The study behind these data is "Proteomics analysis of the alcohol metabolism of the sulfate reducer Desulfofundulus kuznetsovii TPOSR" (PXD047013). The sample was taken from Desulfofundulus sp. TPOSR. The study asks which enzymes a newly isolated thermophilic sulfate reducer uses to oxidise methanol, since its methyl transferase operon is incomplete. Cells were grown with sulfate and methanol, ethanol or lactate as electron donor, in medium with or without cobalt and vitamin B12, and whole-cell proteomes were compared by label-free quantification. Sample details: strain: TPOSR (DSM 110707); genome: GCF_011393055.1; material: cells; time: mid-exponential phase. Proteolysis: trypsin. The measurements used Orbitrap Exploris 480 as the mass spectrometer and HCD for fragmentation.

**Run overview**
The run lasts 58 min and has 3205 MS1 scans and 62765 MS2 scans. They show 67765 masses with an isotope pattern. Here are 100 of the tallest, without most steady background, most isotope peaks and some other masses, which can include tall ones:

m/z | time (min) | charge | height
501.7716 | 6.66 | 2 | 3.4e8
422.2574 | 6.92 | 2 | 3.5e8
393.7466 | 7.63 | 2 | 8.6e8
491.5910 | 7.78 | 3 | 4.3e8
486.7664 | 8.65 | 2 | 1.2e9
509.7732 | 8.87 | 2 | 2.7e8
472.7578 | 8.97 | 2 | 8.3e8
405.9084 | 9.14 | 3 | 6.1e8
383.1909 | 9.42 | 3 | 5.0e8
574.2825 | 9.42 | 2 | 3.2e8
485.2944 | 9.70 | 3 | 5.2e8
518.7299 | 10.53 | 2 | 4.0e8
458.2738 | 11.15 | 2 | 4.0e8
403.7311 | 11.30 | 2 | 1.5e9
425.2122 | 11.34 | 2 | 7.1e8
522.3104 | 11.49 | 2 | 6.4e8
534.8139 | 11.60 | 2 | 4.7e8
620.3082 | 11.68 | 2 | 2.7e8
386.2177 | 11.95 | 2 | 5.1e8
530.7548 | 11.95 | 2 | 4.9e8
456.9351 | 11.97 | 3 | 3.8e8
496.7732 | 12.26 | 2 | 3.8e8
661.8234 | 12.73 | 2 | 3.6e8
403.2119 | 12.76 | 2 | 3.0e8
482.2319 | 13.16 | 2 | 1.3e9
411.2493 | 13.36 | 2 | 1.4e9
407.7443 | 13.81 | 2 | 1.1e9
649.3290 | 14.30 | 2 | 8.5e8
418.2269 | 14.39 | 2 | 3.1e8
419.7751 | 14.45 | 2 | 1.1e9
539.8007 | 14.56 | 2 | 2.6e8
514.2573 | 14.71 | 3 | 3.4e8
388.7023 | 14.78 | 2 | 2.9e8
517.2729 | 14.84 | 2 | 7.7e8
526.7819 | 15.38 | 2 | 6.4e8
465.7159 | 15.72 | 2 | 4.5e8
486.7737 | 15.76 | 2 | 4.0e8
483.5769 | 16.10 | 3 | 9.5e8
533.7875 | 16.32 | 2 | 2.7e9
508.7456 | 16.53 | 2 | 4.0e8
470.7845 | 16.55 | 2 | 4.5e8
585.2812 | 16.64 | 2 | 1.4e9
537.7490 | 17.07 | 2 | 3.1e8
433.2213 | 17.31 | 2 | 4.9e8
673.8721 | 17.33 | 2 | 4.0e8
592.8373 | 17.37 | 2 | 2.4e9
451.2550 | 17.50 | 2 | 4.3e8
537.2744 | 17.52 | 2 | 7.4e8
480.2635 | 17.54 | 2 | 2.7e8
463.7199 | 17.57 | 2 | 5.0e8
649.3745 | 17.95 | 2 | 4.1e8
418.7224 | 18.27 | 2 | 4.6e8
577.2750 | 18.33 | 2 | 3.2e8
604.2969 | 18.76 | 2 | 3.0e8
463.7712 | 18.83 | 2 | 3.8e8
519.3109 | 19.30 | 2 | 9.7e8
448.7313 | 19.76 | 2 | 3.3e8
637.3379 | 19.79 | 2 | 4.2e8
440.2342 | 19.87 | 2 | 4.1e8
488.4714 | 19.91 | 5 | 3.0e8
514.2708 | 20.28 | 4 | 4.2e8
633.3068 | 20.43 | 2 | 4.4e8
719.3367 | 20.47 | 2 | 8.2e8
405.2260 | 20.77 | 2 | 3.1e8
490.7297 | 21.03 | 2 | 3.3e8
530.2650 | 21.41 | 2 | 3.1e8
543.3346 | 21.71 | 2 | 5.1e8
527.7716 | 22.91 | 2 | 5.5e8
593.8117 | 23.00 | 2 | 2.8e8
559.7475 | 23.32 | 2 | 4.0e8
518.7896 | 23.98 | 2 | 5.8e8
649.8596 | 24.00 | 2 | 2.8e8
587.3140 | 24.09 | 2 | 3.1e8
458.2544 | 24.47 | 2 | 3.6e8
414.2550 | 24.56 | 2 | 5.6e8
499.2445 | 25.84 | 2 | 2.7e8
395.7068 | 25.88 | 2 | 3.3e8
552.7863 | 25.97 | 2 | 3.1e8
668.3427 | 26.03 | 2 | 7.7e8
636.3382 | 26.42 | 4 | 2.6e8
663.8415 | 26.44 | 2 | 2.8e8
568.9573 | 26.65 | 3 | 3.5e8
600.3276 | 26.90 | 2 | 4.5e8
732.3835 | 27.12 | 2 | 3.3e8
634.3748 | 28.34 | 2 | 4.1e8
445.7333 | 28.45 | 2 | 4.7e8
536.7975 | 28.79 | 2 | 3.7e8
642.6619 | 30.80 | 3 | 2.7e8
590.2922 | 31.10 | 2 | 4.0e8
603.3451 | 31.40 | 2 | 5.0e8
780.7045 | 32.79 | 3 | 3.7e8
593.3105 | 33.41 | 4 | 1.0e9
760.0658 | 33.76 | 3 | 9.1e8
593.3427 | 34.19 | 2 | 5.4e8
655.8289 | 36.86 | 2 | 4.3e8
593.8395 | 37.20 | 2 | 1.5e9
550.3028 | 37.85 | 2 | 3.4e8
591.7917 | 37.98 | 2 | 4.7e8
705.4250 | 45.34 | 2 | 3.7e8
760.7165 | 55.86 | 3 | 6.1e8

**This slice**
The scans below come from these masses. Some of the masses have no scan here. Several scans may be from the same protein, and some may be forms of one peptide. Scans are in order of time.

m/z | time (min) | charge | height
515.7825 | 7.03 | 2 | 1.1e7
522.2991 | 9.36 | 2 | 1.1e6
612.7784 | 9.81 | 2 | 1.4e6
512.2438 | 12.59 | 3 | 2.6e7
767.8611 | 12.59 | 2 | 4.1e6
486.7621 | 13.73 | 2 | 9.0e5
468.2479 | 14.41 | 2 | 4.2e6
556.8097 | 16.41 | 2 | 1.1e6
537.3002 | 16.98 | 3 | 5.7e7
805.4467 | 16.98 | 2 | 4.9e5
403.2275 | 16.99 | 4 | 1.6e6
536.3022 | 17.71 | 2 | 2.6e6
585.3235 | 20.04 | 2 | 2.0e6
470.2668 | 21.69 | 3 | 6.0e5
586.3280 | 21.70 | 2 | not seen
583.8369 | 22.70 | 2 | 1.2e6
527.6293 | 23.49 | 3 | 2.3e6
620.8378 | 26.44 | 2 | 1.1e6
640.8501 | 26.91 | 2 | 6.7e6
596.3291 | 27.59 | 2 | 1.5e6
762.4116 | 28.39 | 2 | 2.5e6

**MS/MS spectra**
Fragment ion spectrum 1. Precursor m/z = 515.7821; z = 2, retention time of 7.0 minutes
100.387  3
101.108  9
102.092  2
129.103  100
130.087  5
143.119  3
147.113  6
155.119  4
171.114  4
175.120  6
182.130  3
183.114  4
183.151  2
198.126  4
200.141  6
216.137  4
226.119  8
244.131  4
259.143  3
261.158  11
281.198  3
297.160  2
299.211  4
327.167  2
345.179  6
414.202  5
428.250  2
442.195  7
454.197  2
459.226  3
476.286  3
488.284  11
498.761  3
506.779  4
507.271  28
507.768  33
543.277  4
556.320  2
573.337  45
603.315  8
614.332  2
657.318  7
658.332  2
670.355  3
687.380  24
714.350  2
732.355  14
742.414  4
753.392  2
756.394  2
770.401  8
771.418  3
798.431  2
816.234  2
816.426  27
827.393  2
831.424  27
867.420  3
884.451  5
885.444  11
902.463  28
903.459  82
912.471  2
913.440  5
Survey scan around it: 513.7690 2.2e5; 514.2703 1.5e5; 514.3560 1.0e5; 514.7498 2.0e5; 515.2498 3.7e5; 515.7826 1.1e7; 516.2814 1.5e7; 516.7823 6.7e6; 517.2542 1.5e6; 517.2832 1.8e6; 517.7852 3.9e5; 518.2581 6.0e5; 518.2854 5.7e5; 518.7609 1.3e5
First choice: KAVEDGGLNK
Certainty: secure, 99%
From: 4Fe-4S dicluster domain-containing protein (GFC01_12465, A0A6N7ISM0, Desulfofundulus thermobenzoicus)
Identified fragments: 129.103 is y1-18 | 507.768 is parent-17^2+ 13C | 902.463 is y9 | 507.271 is parent-17^2+ | 831.424 is y8 | 732.355 is y7 | 885.444 is y9-17 | 261.158 is y2 | 488.284 is y5 | 101.108 is a1 | 770.401 is b8 | 603.315 is y6 | 657.318 is b7 | 147.113 is y1 | 200.141 is b2 | 884.451 is b9 | 130.087 is y1-17 | 543.277 is b5 | 244.131 is y2-17 | 183.114 is b2-17 | 742.414 is a8 | 506.779 is parent-18^2+ | 299.211 is b3 | 182.130 is b2-18 | 867.420 is b9-17 | 281.198 is b3-18 | 428.250 is b4 | 714.350 is y7-18 | 753.392 is b8-17

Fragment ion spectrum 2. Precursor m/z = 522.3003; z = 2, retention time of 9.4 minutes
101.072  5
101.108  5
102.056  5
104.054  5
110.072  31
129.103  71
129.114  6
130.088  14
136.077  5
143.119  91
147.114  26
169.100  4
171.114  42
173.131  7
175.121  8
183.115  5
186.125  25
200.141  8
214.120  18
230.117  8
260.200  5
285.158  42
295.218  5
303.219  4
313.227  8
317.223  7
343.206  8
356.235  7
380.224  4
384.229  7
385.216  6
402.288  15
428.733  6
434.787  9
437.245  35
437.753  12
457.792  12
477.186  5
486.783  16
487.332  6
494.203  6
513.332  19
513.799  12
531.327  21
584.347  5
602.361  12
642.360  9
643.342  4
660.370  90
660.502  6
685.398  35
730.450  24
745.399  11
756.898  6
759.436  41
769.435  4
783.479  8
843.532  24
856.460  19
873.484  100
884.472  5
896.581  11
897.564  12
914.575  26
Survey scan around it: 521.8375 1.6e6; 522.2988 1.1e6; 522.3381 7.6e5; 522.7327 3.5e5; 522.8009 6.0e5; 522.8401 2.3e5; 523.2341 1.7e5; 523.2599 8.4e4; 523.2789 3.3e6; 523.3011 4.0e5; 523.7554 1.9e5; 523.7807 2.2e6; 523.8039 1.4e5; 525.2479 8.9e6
First choice: AVNVEEVRK
Certainty: secure, 99%
From: a variant or close relative of 4Fe-4S dicluster domain-containing protein (GFC01_12465, A0A6N7ISM0, Desulfofundulus thermobenzoicus)
Identified fragments: 873.484 is y7 | 143.119 is a2 | 660.370 is y5 | 129.103 is y1-18 | 285.158 is b3 | 171.114 is b2 | 759.436 is y6 | 437.245 is y7^2+ | 147.114 is y1 | 186.125 is int VN-28 | 531.327 is y4 | 856.460 is y7-17 | 214.120 is int VN | 486.783 is y8^2+ | 402.288 is y3 | 130.088 is y1-17 | 642.360 is y5-18 | 384.229 is b4 | 428.733 is y7-17^2+ | 129.114 is immonium R | 101.108 is immonium K | 102.056 is immonium E | 303.219 is y2 | 380.224 is y6^2+ | 643.342 is y5-17

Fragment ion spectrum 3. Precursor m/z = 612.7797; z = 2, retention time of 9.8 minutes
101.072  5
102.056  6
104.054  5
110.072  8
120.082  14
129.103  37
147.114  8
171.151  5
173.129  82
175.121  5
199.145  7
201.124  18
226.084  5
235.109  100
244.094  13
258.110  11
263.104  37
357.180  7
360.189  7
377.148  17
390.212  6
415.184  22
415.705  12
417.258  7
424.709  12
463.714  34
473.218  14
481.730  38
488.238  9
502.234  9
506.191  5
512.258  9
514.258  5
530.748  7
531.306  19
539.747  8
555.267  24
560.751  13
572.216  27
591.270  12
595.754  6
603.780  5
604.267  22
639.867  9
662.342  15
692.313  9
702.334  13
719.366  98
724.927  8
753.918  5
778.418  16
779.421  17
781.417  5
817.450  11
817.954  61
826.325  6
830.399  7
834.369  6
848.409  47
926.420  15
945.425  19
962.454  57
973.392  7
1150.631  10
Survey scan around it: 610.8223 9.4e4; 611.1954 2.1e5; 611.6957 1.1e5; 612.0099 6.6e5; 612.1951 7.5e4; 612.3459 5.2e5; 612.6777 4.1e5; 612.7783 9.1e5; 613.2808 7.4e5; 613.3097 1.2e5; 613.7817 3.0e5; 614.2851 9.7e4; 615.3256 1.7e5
First choice: DFNEGMNNRK
Certainty: secure, 99%
From: 4Fe-4S dicluster domain-containing protein (GFC01_12465, A0A6N7ISM0, Desulfofundulus thermobenzoicus)
Identified fragments: 235.109 is a2 | 719.366 is y6 | 962.454 is y8 | 848.409 is y7 | 481.730 is y8^2+ | 263.104 is b2 | 129.103 is y1-18 | 555.267 is y9^2+ | 604.267 is parent-17^2+ | 531.306 is y4 | 945.425 is y8-17 | 377.148 is b3 | 662.342 is y5 | 120.082 is immonium F | 473.218 is y8-17^2+ | 244.094 is int NE | 702.334 is y6-17 | 424.709 is y7^2+ | 415.705 is y7-18^2+ | 147.114 is y1 | 830.399 is y7-18 | 360.189 is y6^2+ | 417.258 is y3 | 102.056 is immonium E | 226.084 is int NE-18 | 506.191 is b4 | 104.054 is immonium M

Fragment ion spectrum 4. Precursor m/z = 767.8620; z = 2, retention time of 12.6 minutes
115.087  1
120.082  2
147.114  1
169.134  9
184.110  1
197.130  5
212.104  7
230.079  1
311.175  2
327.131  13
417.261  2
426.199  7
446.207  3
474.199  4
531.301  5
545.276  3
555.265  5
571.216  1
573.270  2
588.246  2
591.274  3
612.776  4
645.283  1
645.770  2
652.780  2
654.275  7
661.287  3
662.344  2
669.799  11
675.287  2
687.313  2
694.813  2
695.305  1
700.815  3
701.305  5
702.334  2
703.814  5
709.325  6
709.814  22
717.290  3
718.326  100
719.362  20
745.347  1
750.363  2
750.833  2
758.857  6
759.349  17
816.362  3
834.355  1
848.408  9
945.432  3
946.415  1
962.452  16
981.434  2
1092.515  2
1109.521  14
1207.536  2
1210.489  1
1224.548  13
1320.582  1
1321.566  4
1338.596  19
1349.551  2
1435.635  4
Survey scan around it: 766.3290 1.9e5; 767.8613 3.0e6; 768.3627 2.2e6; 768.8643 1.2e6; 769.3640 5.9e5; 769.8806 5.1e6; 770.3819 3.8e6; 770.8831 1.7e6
Relative to scan 3, this peptide measures about 310.16 Da heavier. Recurring here: that scan's y1, y3, y4, y5, y6, y7, y8 and y9^2+. Moved by the same mass: scan 3's b2 to 573.270 (b5 here), b3 to 687.313 (b6 here), b4 to 816.362 (b7 here).
First choice: VPNDFNEGMNNRK
Certainty: secure, 99%
From: 4Fe-4S dicluster domain-containing protein (GFC01_12465, A0A6N7ISM0, Desulfofundulus thermobenzoicus)
Identified fragments: 718.326 is y12^2+ | 709.814 is y12-17^2+ | 719.362 is y6 | 1338.596 is y11 | 759.349 is parent-17^2+ | 962.452 is y8 | 1109.521 is y9 | 1224.548 is y10 | 327.131 is int PND | 669.799 is y11^2+ | 848.408 is y7 | 169.134 is a2 | 212.104 is int PN | 426.199 is b4 | 758.857 is parent-18^2+ | 709.325 is y12-18^2+ | 555.265 is y9^2+ | 197.130 is b2 | 531.301 is y4 | 612.776 is y10^2+ | 1435.635 is y12 | 1321.566 is y11-17 | 474.199 is int PNDF | 661.287 is y11-17^2+ | 717.290 is int PNDFNE | 545.276 is a5 | 945.432 is y8-17 | 816.362 is b7 | 662.344 is y5 | 573.270 is b5 | 694.813 is b12^2+ | 1207.536 is y10-17 | 702.334 is y6-17 | 687.313 is b6 | 417.261 is y3 | 588.246 is int PNDFN | 120.082 is immonium F | 311.175 is b3 | 1320.582 is y11-18 | 184.110 is int PN-28 | 147.114 is y1 | 230.079 is int ND

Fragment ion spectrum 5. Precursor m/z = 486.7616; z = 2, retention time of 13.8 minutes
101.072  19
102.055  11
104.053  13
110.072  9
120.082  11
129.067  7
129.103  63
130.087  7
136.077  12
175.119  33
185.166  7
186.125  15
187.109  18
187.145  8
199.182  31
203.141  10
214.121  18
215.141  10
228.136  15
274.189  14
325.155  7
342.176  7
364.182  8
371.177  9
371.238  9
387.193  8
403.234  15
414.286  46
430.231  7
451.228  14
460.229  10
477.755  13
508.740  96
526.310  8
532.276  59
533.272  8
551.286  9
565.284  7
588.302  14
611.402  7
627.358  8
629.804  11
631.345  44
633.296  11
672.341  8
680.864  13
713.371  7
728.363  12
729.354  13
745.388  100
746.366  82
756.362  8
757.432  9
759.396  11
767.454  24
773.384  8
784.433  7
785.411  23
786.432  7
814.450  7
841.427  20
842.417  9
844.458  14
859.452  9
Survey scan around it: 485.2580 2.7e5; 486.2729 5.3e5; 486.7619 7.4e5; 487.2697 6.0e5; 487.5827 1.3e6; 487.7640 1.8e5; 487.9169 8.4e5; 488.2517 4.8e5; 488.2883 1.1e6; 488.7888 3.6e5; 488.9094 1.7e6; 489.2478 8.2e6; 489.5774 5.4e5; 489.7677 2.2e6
First choice: GAVNVEEVR
Certainty: secure, 99%
From: 4Fe-4S dicluster domain-containing protein (GFC01_12465, A0A6N7ISM0, Desulfofundulus thermobenzoicus)
Identified fragments: 745.388 is y6 | 532.276 is y4 | 631.345 is y5 | 175.119 is y1 | 101.072 is a2 | 403.234 is y3 | 228.136 is b3 | 274.189 is y2 | 844.458 is y7 | 477.755 is parent-18^2+ | 728.363 is y6-17 | 102.055 is immonium E | 129.067 is b2 | 325.155 is b4-17 | 342.176 is b4

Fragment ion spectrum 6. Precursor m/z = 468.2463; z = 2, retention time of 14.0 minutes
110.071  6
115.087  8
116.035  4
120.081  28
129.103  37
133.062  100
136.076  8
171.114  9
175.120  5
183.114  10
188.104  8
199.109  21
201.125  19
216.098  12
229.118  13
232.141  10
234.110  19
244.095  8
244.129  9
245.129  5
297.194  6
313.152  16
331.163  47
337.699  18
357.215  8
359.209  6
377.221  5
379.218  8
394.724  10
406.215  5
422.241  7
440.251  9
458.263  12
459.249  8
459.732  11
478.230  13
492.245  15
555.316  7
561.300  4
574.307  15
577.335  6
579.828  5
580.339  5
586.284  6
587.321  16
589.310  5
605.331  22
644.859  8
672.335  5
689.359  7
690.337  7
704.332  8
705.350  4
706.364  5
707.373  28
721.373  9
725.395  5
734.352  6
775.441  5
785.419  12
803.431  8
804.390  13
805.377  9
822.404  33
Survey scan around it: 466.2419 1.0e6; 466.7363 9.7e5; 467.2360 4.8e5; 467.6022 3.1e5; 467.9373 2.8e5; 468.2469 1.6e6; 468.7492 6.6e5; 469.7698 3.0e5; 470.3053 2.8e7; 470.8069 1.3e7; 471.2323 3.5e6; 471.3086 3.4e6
First choice: LDKTFPTN
Certainty: secure, 99%
From: 4Fe-4S dicluster domain-containing protein (GFC01_12465, A0A6N7ISM0, Desulfofundulus thermobenzoicus)
Identified fragments: 133.062 is y1 | 331.163 is y3 | 822.404 is y7 | 707.373 is y6 | 120.081 is immonium F | 605.331 is b5 | 199.109 is int PT | 234.110 is y2 | 201.125 is a2 | 313.152 is y3-18 | 587.321 is b5-18 | 492.245 is int DKTF | 804.390 is y7-18 | 229.118 is b2 | 478.230 is y4 | 785.419 is b7-18 | 216.098 is y2-18 | 458.263 is b4 | 459.732 is parent-17^2+ | 244.129 is int DK | 171.114 is int PT-28 | 440.251 is b4-18 | 805.377 is y7-17 | 357.215 is b3 | 803.431 is b7 | 689.359 is y6-18 | 577.335 is a5 | 359.209 is int KTF-18 | 377.221 is int KTF | 775.441 is a7 | 245.129 is int FP | 116.035 is y1-17

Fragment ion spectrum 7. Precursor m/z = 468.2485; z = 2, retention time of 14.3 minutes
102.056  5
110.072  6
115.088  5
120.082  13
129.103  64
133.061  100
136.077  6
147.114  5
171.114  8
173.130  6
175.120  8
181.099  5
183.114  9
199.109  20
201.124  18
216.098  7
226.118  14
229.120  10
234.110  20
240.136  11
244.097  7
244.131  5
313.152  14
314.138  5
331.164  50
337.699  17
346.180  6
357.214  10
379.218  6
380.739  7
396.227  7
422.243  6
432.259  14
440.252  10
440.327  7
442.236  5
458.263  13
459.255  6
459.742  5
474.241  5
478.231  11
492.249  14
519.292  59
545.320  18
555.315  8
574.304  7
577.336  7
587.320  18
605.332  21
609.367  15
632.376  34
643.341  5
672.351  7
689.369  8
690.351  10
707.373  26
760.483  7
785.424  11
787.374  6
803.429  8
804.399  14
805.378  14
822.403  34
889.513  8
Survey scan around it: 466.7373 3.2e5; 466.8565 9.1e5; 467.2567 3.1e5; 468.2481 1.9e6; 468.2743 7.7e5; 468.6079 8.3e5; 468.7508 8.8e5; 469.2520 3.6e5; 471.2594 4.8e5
Same precursor as scan 6 and at about the same time. Shared peaks include that scan's b5, b7, y1, y2, y3, y4, y6 and y7.
First choice: LDKTFPTN
Certainty: secure, 99%
From: 4Fe-4S dicluster domain-containing protein (GFC01_12465, A0A6N7ISM0, Desulfofundulus thermobenzoicus)
Identified fragments: 133.061 is y1 | 331.164 is y3 | 822.403 is y7 | 707.373 is y6 | 605.332 is b5 | 234.110 is y2 | 199.109 is int PT | 201.124 is a2 | 587.320 is b5-18 | 805.378 is y7-17 | 313.152 is y3-18 | 492.249 is int DKTF | 804.399 is y7-18 | 458.263 is b4 | 120.082 is immonium F | 478.231 is y4 | 785.424 is b7-18 | 690.351 is y6-17 | 440.252 is b4-18 | 357.214 is b3 | 229.120 is b2 | 171.114 is int PT-28 | 803.429 is b7 | 689.369 is y6-18 | 577.336 is a5 | 216.098 is y2-18 | 346.180 is int TFP | 244.131 is int DK | 314.138 is y3-17 | 181.099 is int PT-18

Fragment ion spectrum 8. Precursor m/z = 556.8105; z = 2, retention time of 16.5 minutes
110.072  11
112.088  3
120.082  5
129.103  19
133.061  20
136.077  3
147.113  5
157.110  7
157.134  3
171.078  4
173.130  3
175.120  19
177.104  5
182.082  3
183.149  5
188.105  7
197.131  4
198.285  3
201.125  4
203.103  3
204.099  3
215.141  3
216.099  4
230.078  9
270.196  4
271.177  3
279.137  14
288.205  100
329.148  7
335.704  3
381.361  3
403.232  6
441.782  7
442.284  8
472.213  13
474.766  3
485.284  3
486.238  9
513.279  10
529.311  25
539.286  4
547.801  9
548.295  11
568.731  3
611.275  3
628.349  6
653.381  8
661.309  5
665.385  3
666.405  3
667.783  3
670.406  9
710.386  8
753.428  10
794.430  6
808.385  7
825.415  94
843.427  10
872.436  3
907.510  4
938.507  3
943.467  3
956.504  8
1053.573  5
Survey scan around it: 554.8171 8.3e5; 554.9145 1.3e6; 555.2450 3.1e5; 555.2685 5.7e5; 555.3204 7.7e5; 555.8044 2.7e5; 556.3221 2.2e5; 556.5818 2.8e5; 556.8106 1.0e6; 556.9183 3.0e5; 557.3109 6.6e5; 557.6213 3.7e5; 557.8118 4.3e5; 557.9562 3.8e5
First choice: RLPVEDDIR
Certainty: secure, 98%
From: Replicative DNA helicase loader DnaI (SAMN02745219_00958, A0A1M6DKZ2, Desulfofundulus thermosubterraneus)
Identified fragments: 288.205 is y2 | 825.415 is b7 | 175.120 is y1 | 548.295 is parent-17^2+ | 843.427 is y7 | 547.801 is parent-18^2+ | 710.386 is b6 | 956.504 is y8 | 808.385 is b7-17 | 157.110 is y1-18 | 403.232 is y3 | 270.196 is b2 | 197.131 is int PV | 938.507 is b8 | 112.088 is immonium R-17 | 271.177 is y2-17

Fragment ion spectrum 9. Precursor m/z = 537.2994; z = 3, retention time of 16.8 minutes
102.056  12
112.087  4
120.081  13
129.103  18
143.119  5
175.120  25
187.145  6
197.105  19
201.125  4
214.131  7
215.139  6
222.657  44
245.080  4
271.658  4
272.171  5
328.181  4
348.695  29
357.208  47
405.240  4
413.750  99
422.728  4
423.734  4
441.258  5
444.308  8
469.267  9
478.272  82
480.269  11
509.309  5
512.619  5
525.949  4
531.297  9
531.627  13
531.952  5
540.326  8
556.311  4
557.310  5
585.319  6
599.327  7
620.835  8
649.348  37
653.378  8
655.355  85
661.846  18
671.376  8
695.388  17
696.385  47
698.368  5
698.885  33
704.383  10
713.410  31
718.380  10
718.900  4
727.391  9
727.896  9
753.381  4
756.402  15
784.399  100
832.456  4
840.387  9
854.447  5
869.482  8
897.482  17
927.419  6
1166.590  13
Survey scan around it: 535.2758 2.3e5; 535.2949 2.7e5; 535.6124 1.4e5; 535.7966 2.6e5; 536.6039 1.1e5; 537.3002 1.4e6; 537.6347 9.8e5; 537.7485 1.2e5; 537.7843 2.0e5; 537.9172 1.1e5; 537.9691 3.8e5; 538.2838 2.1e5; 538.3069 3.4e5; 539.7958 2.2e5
First choice: GRVGAVDELPGDRLR
Certainty: secure, 99%
From: 4Fe-4S dicluster domain-containing protein (GFC01_12465, A0A6N7ISM0, Desulfofundulus thermobenzoicus)
Identified fragments: 784.399 is b8 | 413.750 is y7^2+ | 655.355 is b7 | 478.272 is y8^2+ | 696.385 is y6-17 | 357.208 is y6^2+ | 222.657 is y3^2+ | 649.348 is y12^2+ | 698.885 is y13^2+ | 713.410 is y6 | 348.695 is y6-17^2+ | 175.120 is y1 | 197.105 is b2-17 | 661.846 is b13^2+ | 897.482 is b9 | 756.402 is a8 | 531.627 is parent-17^3+ | 1166.590 is b12 | 102.056 is immonium E | 531.297 is parent-18^3+ | 469.267 is y8-18^2+ | 869.482 is a9 | 540.326 is b6 | 444.308 is y3 | 620.835 is y11^2+ | 599.327 is y5-17 | 214.131 is b2 | 585.319 is y10^2+ | 441.258 is b5 | 405.240 is y7-17^2+ | 328.181 is b7^2+ | 112.087 is immonium R-17 | 271.658 is y4-17^2+

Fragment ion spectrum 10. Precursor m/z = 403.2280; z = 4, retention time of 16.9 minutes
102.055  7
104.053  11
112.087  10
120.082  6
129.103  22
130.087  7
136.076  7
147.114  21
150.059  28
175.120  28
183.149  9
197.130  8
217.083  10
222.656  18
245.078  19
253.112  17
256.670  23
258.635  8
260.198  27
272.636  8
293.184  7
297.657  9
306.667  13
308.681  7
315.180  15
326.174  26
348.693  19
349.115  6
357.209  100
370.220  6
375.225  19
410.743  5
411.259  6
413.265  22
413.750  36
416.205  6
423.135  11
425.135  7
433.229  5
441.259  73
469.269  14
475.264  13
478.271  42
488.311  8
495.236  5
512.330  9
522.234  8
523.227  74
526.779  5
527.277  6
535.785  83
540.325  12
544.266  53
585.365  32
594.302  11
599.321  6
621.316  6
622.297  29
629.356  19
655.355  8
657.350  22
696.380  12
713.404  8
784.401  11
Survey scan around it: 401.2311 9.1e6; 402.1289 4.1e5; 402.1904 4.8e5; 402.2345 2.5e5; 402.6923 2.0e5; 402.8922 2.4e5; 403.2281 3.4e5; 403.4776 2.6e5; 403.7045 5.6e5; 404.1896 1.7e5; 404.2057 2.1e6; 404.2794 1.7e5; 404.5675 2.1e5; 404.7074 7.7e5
Same neutral mass as scan 9, in a different charge state and at about the same time. Recurring here: scan 9's b7, b8, y1, y3^2+, y6, y6^2+, y7^2+ and y8^2+.
First choice: GRVGAVDELPGDRLR
Certainty: secure, 99%
From: 4Fe-4S dicluster domain-containing protein (GFC01_12465, A0A6N7ISM0, Desulfofundulus thermobenzoicus)
Identified fragments: 357.209 is y6^2+ | 535.785 is y9^2+ | 441.259 is b5 | 478.271 is y8^2+ | 413.750 is y7^2+ | 175.120 is y1 | 413.265 is a5 | 245.078 is int DE | 348.693 is y6-17^2+ | 222.656 is y3^2+ | 469.269 is y8-18^2+ | 540.325 is b6 | 696.380 is y6-17 | 784.401 is b8 | 217.083 is int DE-28 | 112.087 is immonium R-17 | 512.330 is a6 | 655.355 is b7 | 713.404 is y6 | 102.055 is immonium E | 308.681 is y5^2+ | 599.321 is y5-17 | 370.220 is b4 | 527.277 is y9-17^2+ | 433.229 is y12^3+ | 526.779 is y9-18^2+

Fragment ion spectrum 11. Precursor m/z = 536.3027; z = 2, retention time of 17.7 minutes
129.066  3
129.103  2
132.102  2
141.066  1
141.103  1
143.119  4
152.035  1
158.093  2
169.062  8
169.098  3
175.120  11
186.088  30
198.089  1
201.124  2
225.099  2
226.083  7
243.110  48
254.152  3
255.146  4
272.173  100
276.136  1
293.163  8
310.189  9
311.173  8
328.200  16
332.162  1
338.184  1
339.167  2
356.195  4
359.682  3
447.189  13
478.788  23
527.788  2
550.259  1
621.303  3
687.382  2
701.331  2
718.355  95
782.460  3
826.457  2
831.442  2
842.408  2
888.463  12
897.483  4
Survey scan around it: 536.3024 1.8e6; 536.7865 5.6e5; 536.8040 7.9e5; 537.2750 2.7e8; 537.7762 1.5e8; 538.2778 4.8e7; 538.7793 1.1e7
First choice: DIRNGLIDR
Certainty: favoured, 70%
From: 4Fe-4S dicluster domain-containing protein (GFC01_12465, A0A6N7ISM0, Desulfofundulus thermobenzoicus), if the peptide is right
Identified fragments: 478.788 is y8^2+ | 175.120 is y1 | 897.483 is b8 | 782.460 is b7 | 527.788 is parent-17^2+ | 687.382 is y6 | 201.124 is a2 | 158.093 is y1-17 | 826.457 is y7-17

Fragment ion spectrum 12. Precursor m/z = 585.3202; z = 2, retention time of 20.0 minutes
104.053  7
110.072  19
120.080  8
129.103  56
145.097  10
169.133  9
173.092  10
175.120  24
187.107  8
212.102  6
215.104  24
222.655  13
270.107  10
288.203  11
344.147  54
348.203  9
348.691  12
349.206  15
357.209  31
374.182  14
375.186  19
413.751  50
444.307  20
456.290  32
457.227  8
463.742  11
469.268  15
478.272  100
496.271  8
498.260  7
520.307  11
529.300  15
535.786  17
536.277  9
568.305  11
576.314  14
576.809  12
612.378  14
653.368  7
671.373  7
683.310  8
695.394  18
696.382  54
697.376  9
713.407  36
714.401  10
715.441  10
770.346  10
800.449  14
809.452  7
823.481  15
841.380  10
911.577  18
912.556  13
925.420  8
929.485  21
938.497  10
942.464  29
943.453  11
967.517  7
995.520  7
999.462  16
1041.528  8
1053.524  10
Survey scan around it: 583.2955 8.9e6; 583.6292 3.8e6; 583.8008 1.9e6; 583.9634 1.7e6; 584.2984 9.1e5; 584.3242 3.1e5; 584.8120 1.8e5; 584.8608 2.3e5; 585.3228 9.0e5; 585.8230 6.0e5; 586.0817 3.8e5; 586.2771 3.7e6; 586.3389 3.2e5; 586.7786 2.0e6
Against scan 9, this peptide measures about 440.25 Da lighter. Recurring here: that scan's y1, y3, y6, y6^2+, y7^2+ and y8^2+. Moved by the same mass: that scan's b7 to 215.104 (b2 here), b8 to 344.147 (b3 here), b9 to 457.227 (b4 here).
First choice: VDELPGDRLR
Certainty: secure, 99%
From: 4Fe-4S dicluster domain-containing protein (GFC01_12465, A0A6N7ISM0, Desulfofundulus thermobenzoicus)
Identified fragments: 478.272 is y8^2+ | 696.382 is y6-17 | 344.147 is b3 | 413.751 is y7^2+ | 713.407 is y6 | 357.209 is y6^2+ | 175.120 is y1 | 215.104 is b2 | 444.307 is y3 | 695.394 is y6-18 | 535.786 is y9^2+ | 469.268 is y8-18^2+ | 576.314 is parent-18^2+ | 576.809 is parent-17^2+ | 348.691 is y6-17^2+ | 288.203 is y2 | 1053.524 is y9-17 | 938.497 is y8-17 | 348.203 is y6-18^2+ | 536.277 is b5-18 | 457.227 is b4 | 187.107 is a2 | 498.260 is b9^2+ | 995.520 is b9

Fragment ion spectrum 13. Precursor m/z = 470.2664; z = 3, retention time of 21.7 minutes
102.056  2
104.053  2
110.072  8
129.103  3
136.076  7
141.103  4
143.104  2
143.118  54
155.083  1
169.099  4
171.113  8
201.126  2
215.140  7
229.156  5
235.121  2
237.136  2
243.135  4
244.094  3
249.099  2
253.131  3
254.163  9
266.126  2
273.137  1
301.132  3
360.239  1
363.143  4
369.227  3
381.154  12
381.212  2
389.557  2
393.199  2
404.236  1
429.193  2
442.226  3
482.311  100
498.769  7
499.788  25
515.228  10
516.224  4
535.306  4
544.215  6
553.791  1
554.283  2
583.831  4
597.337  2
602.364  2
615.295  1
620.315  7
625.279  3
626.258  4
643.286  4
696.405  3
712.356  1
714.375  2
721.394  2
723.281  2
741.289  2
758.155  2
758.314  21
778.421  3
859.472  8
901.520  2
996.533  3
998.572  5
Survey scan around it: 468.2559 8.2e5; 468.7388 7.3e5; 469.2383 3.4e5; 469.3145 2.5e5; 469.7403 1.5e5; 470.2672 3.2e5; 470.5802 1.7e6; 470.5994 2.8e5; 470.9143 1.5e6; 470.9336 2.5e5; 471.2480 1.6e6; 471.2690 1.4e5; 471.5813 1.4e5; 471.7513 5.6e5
First choice: IEPAPGLEELGRK
Certainty: probable, 85%
From: 4Fe-4S dicluster domain-containing protein (GFC01_12465, A0A6N7ISM0, Desulfofundulus thermobenzoicus)
Identified fragments: 499.788 is y9^2+ | 215.140 is a2 | 998.572 is y9 | 243.135 is b2 | 535.306 is y10^2+ | 583.831 is y11^2+ | 129.103 is y1-18 | 901.520 is y8 | 714.375 is y6-17 | 389.557 is y11^3+ | 102.056 is immonium E | 602.364 is y5 | 360.239 is y3

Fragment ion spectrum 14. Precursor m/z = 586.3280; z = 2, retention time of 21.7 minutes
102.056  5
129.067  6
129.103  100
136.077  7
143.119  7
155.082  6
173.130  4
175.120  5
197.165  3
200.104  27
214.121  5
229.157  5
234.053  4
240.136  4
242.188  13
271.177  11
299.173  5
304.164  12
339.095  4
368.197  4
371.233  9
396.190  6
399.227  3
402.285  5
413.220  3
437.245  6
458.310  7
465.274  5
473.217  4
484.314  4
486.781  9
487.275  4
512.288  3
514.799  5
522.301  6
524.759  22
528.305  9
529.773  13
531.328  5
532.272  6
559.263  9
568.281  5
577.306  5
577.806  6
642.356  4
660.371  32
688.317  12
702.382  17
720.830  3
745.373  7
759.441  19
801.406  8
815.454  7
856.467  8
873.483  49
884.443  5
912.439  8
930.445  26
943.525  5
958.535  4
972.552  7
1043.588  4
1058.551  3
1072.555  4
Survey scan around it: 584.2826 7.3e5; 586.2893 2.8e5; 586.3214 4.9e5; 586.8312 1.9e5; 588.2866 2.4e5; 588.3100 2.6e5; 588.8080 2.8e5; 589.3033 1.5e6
Compared with scan 2, the neutral mass is about 128.06 Da heavier. Recurring here: that scan's y3, y4, y5, y6, y7, y7^2+ and y8^2+. Moved by the same mass: that scan's b2 to 299.173 (b4 here), b3 to 413.220 (b5 here), b4 to 512.288 (b6 here).
First choice: AGAVNVEEVRK
Certainty: secure, 99%
From: a variant or close relative of 4Fe-4S dicluster domain-containing protein (GFC01_12465, A0A6N7ISM0, Desulfofundulus thermobenzoicus)
Identified fragments: 129.103 is y1-18 | 873.483 is y7 | 660.371 is y5 | 200.104 is b3 | 759.441 is y6 | 271.177 is a4 | 486.781 is y8^2+ | 972.552 is y8 | 129.067 is b2 | 522.301 is y9^2+ | 437.245 is y7^2+ | 396.190 is b5-17 | 531.328 is y4 | 402.285 is y3 | 102.056 is immonium E | 299.173 is b4 | 1043.588 is y9 | 642.356 is y5-18 | 512.288 is b6 | 413.220 is b5

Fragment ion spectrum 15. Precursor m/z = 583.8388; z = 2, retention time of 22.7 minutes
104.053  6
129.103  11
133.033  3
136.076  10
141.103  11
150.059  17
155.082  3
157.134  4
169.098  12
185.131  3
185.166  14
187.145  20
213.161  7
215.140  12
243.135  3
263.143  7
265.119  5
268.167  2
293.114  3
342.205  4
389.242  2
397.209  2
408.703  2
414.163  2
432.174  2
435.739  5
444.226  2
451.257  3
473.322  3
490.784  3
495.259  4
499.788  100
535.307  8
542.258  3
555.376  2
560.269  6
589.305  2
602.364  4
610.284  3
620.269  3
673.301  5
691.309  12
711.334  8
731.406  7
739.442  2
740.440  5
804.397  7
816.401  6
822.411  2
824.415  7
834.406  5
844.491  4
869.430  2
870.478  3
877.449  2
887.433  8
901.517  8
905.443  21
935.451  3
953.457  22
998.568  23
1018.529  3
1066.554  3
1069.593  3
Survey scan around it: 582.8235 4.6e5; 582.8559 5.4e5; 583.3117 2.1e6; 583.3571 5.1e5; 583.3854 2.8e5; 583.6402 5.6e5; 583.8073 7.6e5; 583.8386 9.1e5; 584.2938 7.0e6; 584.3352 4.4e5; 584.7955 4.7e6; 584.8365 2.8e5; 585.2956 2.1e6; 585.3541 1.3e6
Against scan 13, this peptide measures about 242.11 Da lighter. Shared peaks include that scan's y5, y8, y9, y9^2+ and y10^2+.
First choice: PAPGLEELGRK
Certainty: probable, 90%
From: 4Fe-4S dicluster domain-containing protein (GFC01_12465, A0A6N7ISM0, Desulfofundulus thermobenzoicus)
Identified fragments: 499.788 is y9^2+ | 998.568 is y9 | 169.098 is b2 | 141.103 is a2 | 129.103 is y1-18 | 535.307 is y10^2+ | 901.517 is y8 | 731.406 is y6 | 844.491 is y7 | 602.364 is y5 | 451.257 is y8^2+ | 490.784 is y9-18^2+ | 1069.593 is y10 | 473.322 is y4 | 397.209 is int PGLE | 268.167 is int PGL

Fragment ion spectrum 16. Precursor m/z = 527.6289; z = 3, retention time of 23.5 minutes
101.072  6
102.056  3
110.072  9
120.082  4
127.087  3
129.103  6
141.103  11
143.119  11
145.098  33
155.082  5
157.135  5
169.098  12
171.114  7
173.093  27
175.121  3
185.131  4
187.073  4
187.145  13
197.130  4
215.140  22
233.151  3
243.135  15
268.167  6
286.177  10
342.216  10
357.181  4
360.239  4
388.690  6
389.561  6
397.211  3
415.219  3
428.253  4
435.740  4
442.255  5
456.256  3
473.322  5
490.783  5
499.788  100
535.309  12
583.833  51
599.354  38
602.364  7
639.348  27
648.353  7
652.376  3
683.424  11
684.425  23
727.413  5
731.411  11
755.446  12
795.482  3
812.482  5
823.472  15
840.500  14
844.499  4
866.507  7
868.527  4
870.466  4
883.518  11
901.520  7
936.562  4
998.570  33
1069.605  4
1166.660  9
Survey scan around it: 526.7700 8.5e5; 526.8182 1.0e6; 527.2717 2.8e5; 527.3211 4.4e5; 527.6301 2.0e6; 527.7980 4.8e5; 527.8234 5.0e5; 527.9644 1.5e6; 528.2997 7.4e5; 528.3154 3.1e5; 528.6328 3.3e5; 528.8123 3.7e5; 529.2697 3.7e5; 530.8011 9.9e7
Relative to scan 13, this peptide measures about 172.09 Da heavier. Shared peaks include that scan's y3, y5, y8, y9, y9^2+, y10^2+ and y11^2+. Shifted by that mass: that scan's b2 to 415.219 (b4 here).
First choice: TAIEPAPGLEELGRK
Certainty: secure, 99%
From: 4Fe-4S dicluster domain-containing protein (GFC01_12465, A0A6N7ISM0, Desulfofundulus thermobenzoicus)
Identified fragments: 499.788 is y9^2+ | 583.833 is y11^2+ | 145.098 is a2 | 998.570 is y9 | 639.348 is y12-18^2+ | 173.093 is b2 | 215.140 is int IE-28 | 243.135 is int IE | 535.309 is y10^2+ | 169.098 is int PA | 731.411 is y6 | 143.119 is int GL-28 | 141.103 is int PA-28 | 286.177 is b3 | 1166.660 is y11 | 901.520 is y8 | 602.364 is y5 | 171.114 is int GL | 648.353 is y12^2+ | 268.167 is b3-18 | 129.103 is y1-18 | 155.082 is b2-18 | 157.135 is int AI-28 | 490.783 is y9-18^2+ | 473.322 is y4 | 442.255 is y8-18^2+ | 1069.605 is y10 | 360.239 is y3 | 185.131 is int AI | 844.499 is y7 | 415.219 is b4 | 456.256 is int ELGR | 102.056 is immonium E | 397.211 is b4-18

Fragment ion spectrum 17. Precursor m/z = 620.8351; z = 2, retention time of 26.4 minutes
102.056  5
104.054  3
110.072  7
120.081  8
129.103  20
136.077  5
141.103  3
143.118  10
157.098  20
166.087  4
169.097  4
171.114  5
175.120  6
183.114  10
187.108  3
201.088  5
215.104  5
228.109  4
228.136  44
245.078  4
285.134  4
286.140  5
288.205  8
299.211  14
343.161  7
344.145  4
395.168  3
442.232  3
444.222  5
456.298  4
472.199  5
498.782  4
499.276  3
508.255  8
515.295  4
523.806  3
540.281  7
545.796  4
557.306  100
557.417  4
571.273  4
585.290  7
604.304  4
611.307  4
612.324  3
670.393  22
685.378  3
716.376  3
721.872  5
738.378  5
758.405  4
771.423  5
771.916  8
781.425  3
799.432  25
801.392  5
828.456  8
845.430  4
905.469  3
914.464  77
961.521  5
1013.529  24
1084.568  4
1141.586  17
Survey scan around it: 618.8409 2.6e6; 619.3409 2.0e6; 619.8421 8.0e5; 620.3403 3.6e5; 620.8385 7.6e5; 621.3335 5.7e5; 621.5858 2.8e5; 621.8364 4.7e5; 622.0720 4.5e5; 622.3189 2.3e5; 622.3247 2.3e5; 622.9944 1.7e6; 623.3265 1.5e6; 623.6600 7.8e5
First choice: VGAVDELPGDRL
Certainty: secure, 99%
From: 4Fe-4S dicluster domain-containing protein (GFC01_12465, A0A6N7ISM0, Desulfofundulus thermobenzoicus)
Identified fragments: 557.306 is y5 | 914.464 is y8 | 228.136 is b3 | 799.432 is y7 | 1013.529 is y9 | 670.393 is y6 | 129.103 is a2 | 157.098 is b2 | 1141.586 is y11 | 143.118 is int AV-28 | 288.205 is y2 | 343.161 is int GAVD | 540.281 is y5-17 | 286.140 is int AVD | 102.056 is immonium E | 171.114 is int AV | 215.104 is int VD | 1084.568 is y10 | 344.145 is int VDE | 245.078 is int DE | 571.273 is b6 | 442.232 is b5 | 781.425 is y7-18 | 187.108 is int VD-28 | 612.324 is parent-17^2+

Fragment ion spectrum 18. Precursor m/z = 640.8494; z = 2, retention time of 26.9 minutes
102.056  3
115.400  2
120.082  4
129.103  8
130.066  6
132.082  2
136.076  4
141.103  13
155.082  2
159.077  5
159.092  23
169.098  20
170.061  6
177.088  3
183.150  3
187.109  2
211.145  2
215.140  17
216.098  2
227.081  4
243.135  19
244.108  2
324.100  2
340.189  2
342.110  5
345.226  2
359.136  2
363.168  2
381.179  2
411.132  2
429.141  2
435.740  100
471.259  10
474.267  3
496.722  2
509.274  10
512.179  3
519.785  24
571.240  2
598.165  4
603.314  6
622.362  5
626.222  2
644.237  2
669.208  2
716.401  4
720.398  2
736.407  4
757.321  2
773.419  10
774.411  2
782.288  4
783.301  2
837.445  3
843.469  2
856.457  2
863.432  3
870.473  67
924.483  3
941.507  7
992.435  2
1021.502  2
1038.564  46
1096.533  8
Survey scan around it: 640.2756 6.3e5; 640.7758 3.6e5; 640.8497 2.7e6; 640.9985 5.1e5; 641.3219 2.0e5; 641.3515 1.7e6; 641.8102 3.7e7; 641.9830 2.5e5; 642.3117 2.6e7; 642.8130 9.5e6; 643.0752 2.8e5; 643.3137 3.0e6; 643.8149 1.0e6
Compared with scan 13, this peptide measures about 128.09 Da lighter. The peaks in common include that scan's b2. Moved by the same mass, divided by the ion's charge: scan 13's y5 to 474.267 (y4 here), y8 to 773.419 (y7 here), y9 to 870.473 (y8 here), y9^2+ to 435.740 (y8^2+ here), y10^2+ to 471.259 (y9^2+ here).
First choice: IEPAPGLEELGR
Certainty: secure, 99%
From: 4Fe-4S dicluster domain-containing protein (GFC01_12465, A0A6N7ISM0, Desulfofundulus thermobenzoicus)
Identified fragments: 435.740 is y8^2+ | 870.473 is y8 | 1038.564 is y10 | 519.785 is y10^2+ | 169.098 is int PA | 243.135 is b2 | 215.140 is a2 | 141.103 is int PA-28 | 471.259 is y9^2+ | 773.419 is y7 | 941.507 is y9 | 603.314 is y5 | 716.401 is y6 | 924.483 is y9-17 | 474.267 is y4 | 102.056 is immonium E | 340.189 is b3 | 345.226 is y3 | 155.082 is int PG

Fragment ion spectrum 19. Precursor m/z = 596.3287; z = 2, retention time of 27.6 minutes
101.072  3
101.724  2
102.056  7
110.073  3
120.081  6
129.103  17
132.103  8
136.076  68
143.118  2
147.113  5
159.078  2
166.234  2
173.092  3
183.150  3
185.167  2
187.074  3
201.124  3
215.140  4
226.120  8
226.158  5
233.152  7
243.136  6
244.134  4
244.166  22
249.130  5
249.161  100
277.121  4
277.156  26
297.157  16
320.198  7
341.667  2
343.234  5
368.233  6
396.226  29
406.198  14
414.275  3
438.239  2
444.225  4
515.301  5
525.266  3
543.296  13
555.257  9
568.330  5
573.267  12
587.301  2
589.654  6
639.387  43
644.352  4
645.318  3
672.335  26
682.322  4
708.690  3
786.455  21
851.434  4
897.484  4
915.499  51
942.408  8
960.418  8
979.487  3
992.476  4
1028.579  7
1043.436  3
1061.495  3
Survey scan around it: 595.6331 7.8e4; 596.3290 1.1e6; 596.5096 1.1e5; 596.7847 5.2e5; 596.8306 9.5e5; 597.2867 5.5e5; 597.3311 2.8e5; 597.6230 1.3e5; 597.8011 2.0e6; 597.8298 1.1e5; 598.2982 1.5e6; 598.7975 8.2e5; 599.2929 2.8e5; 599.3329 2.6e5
First choice: YIEFPQAVPK
Certainty: secure, 99%
From: 4Fe-4S dicluster domain-containing protein (GFC01_12465, A0A6N7ISM0, Desulfofundulus thermobenzoicus)
Identified fragments: 249.161 is a2 | 136.076 is immonium Y | 915.499 is y8 | 639.387 is y6 | 396.226 is int PQAV | 277.156 is b2 | 244.166 is y2 | 786.455 is y7 | 129.103 is y1-18 | 297.157 is int PQA | 406.198 is b3 | 226.120 is int PQ | 320.198 is y6^2+ | 1028.579 is y9 | 102.056 is immonium E | 243.136 is int IE | 120.081 is immonium F | 147.113 is y1 | 226.158 is y2-18 | 343.234 is y3 | 215.140 is int IE-28 | 277.121 is int EF | 444.225 is int FPQA | 897.484 is y8-18 | 101.072 is immonium Q | 414.275 is y4

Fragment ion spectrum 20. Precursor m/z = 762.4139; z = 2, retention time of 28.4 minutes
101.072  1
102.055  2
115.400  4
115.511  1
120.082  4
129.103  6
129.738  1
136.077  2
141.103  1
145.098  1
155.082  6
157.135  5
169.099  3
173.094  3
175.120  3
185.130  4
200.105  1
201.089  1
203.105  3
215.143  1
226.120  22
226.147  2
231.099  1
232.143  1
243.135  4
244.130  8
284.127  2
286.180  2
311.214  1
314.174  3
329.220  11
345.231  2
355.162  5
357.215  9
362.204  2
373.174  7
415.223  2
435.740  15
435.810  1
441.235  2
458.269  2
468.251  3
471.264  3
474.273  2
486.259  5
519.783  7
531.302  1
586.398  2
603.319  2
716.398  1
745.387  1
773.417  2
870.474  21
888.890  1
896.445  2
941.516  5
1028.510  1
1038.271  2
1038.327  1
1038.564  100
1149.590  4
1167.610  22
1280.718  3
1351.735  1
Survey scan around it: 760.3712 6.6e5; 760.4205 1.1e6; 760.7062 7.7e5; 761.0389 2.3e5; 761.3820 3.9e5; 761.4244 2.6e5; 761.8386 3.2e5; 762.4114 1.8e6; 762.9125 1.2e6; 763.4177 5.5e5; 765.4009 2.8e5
Compared with scan 18, the neutral mass is about 243.13 Da heavier. Recurring here: scan 18's y6, y7, y8, y8^2+, y9, y9^2+, y10 and y10^2+. Shifted by that mass: scan 18's b2 to 486.259 (b5 here).
First choice: ATAIEPAPGLEELGR
Certainty: secure, 99%
From: 4Fe-4S dicluster domain-containing protein (GFC01_12465, A0A6N7ISM0, Desulfofundulus thermobenzoicus)
Identified fragments: 1038.564 is y10 | 226.120 is b3-18 | 1167.610 is y11 | 870.474 is y8 | 435.740 is y8^2+ | 329.220 is a4 | 357.215 is b4 | 244.130 is b3 | 519.783 is y10^2+ | 155.082 is b2-18 | 941.516 is y9 | 486.259 is b5 | 157.135 is int AI-28 | 1149.590 is y11-18 | 243.135 is int IE | 185.130 is int AI | 173.094 is b2 | 314.174 is int AIE | 169.099 is int PA | 468.251 is b5-18 | 175.120 is y1 | 471.264 is y9^2+ | 603.319 is y5 | 474.273 is y4 | 415.223 is int TAIE | 773.417 is y7 | 102.055 is immonium E | 345.231 is y3 | 286.180 is int TAI | 1351.735 is y13 | 716.398 is y6 | 145.098 is a2 | 232.143 is y2 | 141.103 is int PA-28 | 215.143 is int IE-28

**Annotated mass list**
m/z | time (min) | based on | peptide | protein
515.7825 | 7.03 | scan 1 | KAVEDGGLNK | 4Fe-4S dicluster domain-containing protein (A0A6N7ISM0)
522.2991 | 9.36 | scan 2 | AVNVEEVRK | a variant or close relative of 4Fe-4S dicluster domain-containing protein (A0A6N7ISM0)
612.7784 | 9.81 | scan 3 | DFNEGMNNRK | 4Fe-4S dicluster domain-containing protein (A0A6N7ISM0)
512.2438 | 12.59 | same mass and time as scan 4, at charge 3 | VPNDFNEGMNNRK | 4Fe-4S dicluster domain-containing protein (A0A6N7ISM0)
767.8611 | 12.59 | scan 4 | VPNDFNEGMNNRK | 4Fe-4S dicluster domain-containing protein (A0A6N7ISM0)
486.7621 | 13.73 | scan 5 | GAVNVEEVR | 4Fe-4S dicluster domain-containing protein (A0A6N7ISM0)
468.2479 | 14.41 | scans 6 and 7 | LDKTFPTN | 4Fe-4S dicluster domain-containing protein (A0A6N7ISM0)
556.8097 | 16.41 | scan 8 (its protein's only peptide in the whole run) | RLPVEDDIR | Replicative DNA helicase loader DnaI (A0A1M6DKZ2) (rests on one peptide)
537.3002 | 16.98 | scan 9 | GRVGAVDELPGDRLR | 4Fe-4S dicluster domain-containing protein (A0A6N7ISM0)
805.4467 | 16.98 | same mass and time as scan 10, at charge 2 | GRVGAVDELPGDRLR | 4Fe-4S dicluster domain-containing protein (A0A6N7ISM0)
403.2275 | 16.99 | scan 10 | GRVGAVDELPGDRLR | 4Fe-4S dicluster domain-containing protein (A0A6N7ISM0)
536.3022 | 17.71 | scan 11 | DIRNGLIDR (uncertain) | 4Fe-4S dicluster domain-containing protein (A0A6N7ISM0), if the peptide is right
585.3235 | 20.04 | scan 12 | VDELPGDRLR | 4Fe-4S dicluster domain-containing protein (A0A6N7ISM0)
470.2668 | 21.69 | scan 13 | IEPAPGLEELGRK | 4Fe-4S dicluster domain-containing protein (A0A6N7ISM0)
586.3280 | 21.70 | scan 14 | AGAVNVEEVRK | a variant or close relative of 4Fe-4S dicluster domain-containing protein (A0A6N7ISM0)
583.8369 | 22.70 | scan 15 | PAPGLEELGRK | 4Fe-4S dicluster domain-containing protein (A0A6N7ISM0)
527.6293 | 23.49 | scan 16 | TAIEPAPGLEELGRK | 4Fe-4S dicluster domain-containing protein (A0A6N7ISM0)
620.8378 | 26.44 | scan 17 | VGAVDELPGDRL | 4Fe-4S dicluster domain-containing protein (A0A6N7ISM0)
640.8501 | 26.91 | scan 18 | IEPAPGLEELGR | 4Fe-4S dicluster domain-containing protein (A0A6N7ISM0)
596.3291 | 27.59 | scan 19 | YIEFPQAVPK | 4Fe-4S dicluster domain-containing protein (A0A6N7ISM0)
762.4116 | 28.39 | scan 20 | ATAIEPAPGLEELGR | 4Fe-4S dicluster domain-containing protein (A0A6N7ISM0)

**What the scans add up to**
- Scans 1, 2, 3, 4, 5, 6, 7, 9, 10, 12, 13, 14, 15, 16, 17, 18, 19 and 20: 16 peptides of 4Fe-4S dicluster domain-containing protein (GFC01_12465, A0A6N7ISM0, Desulfofundulus thermobenzoicus) or of its close relatives. Scan 11 may belong here too.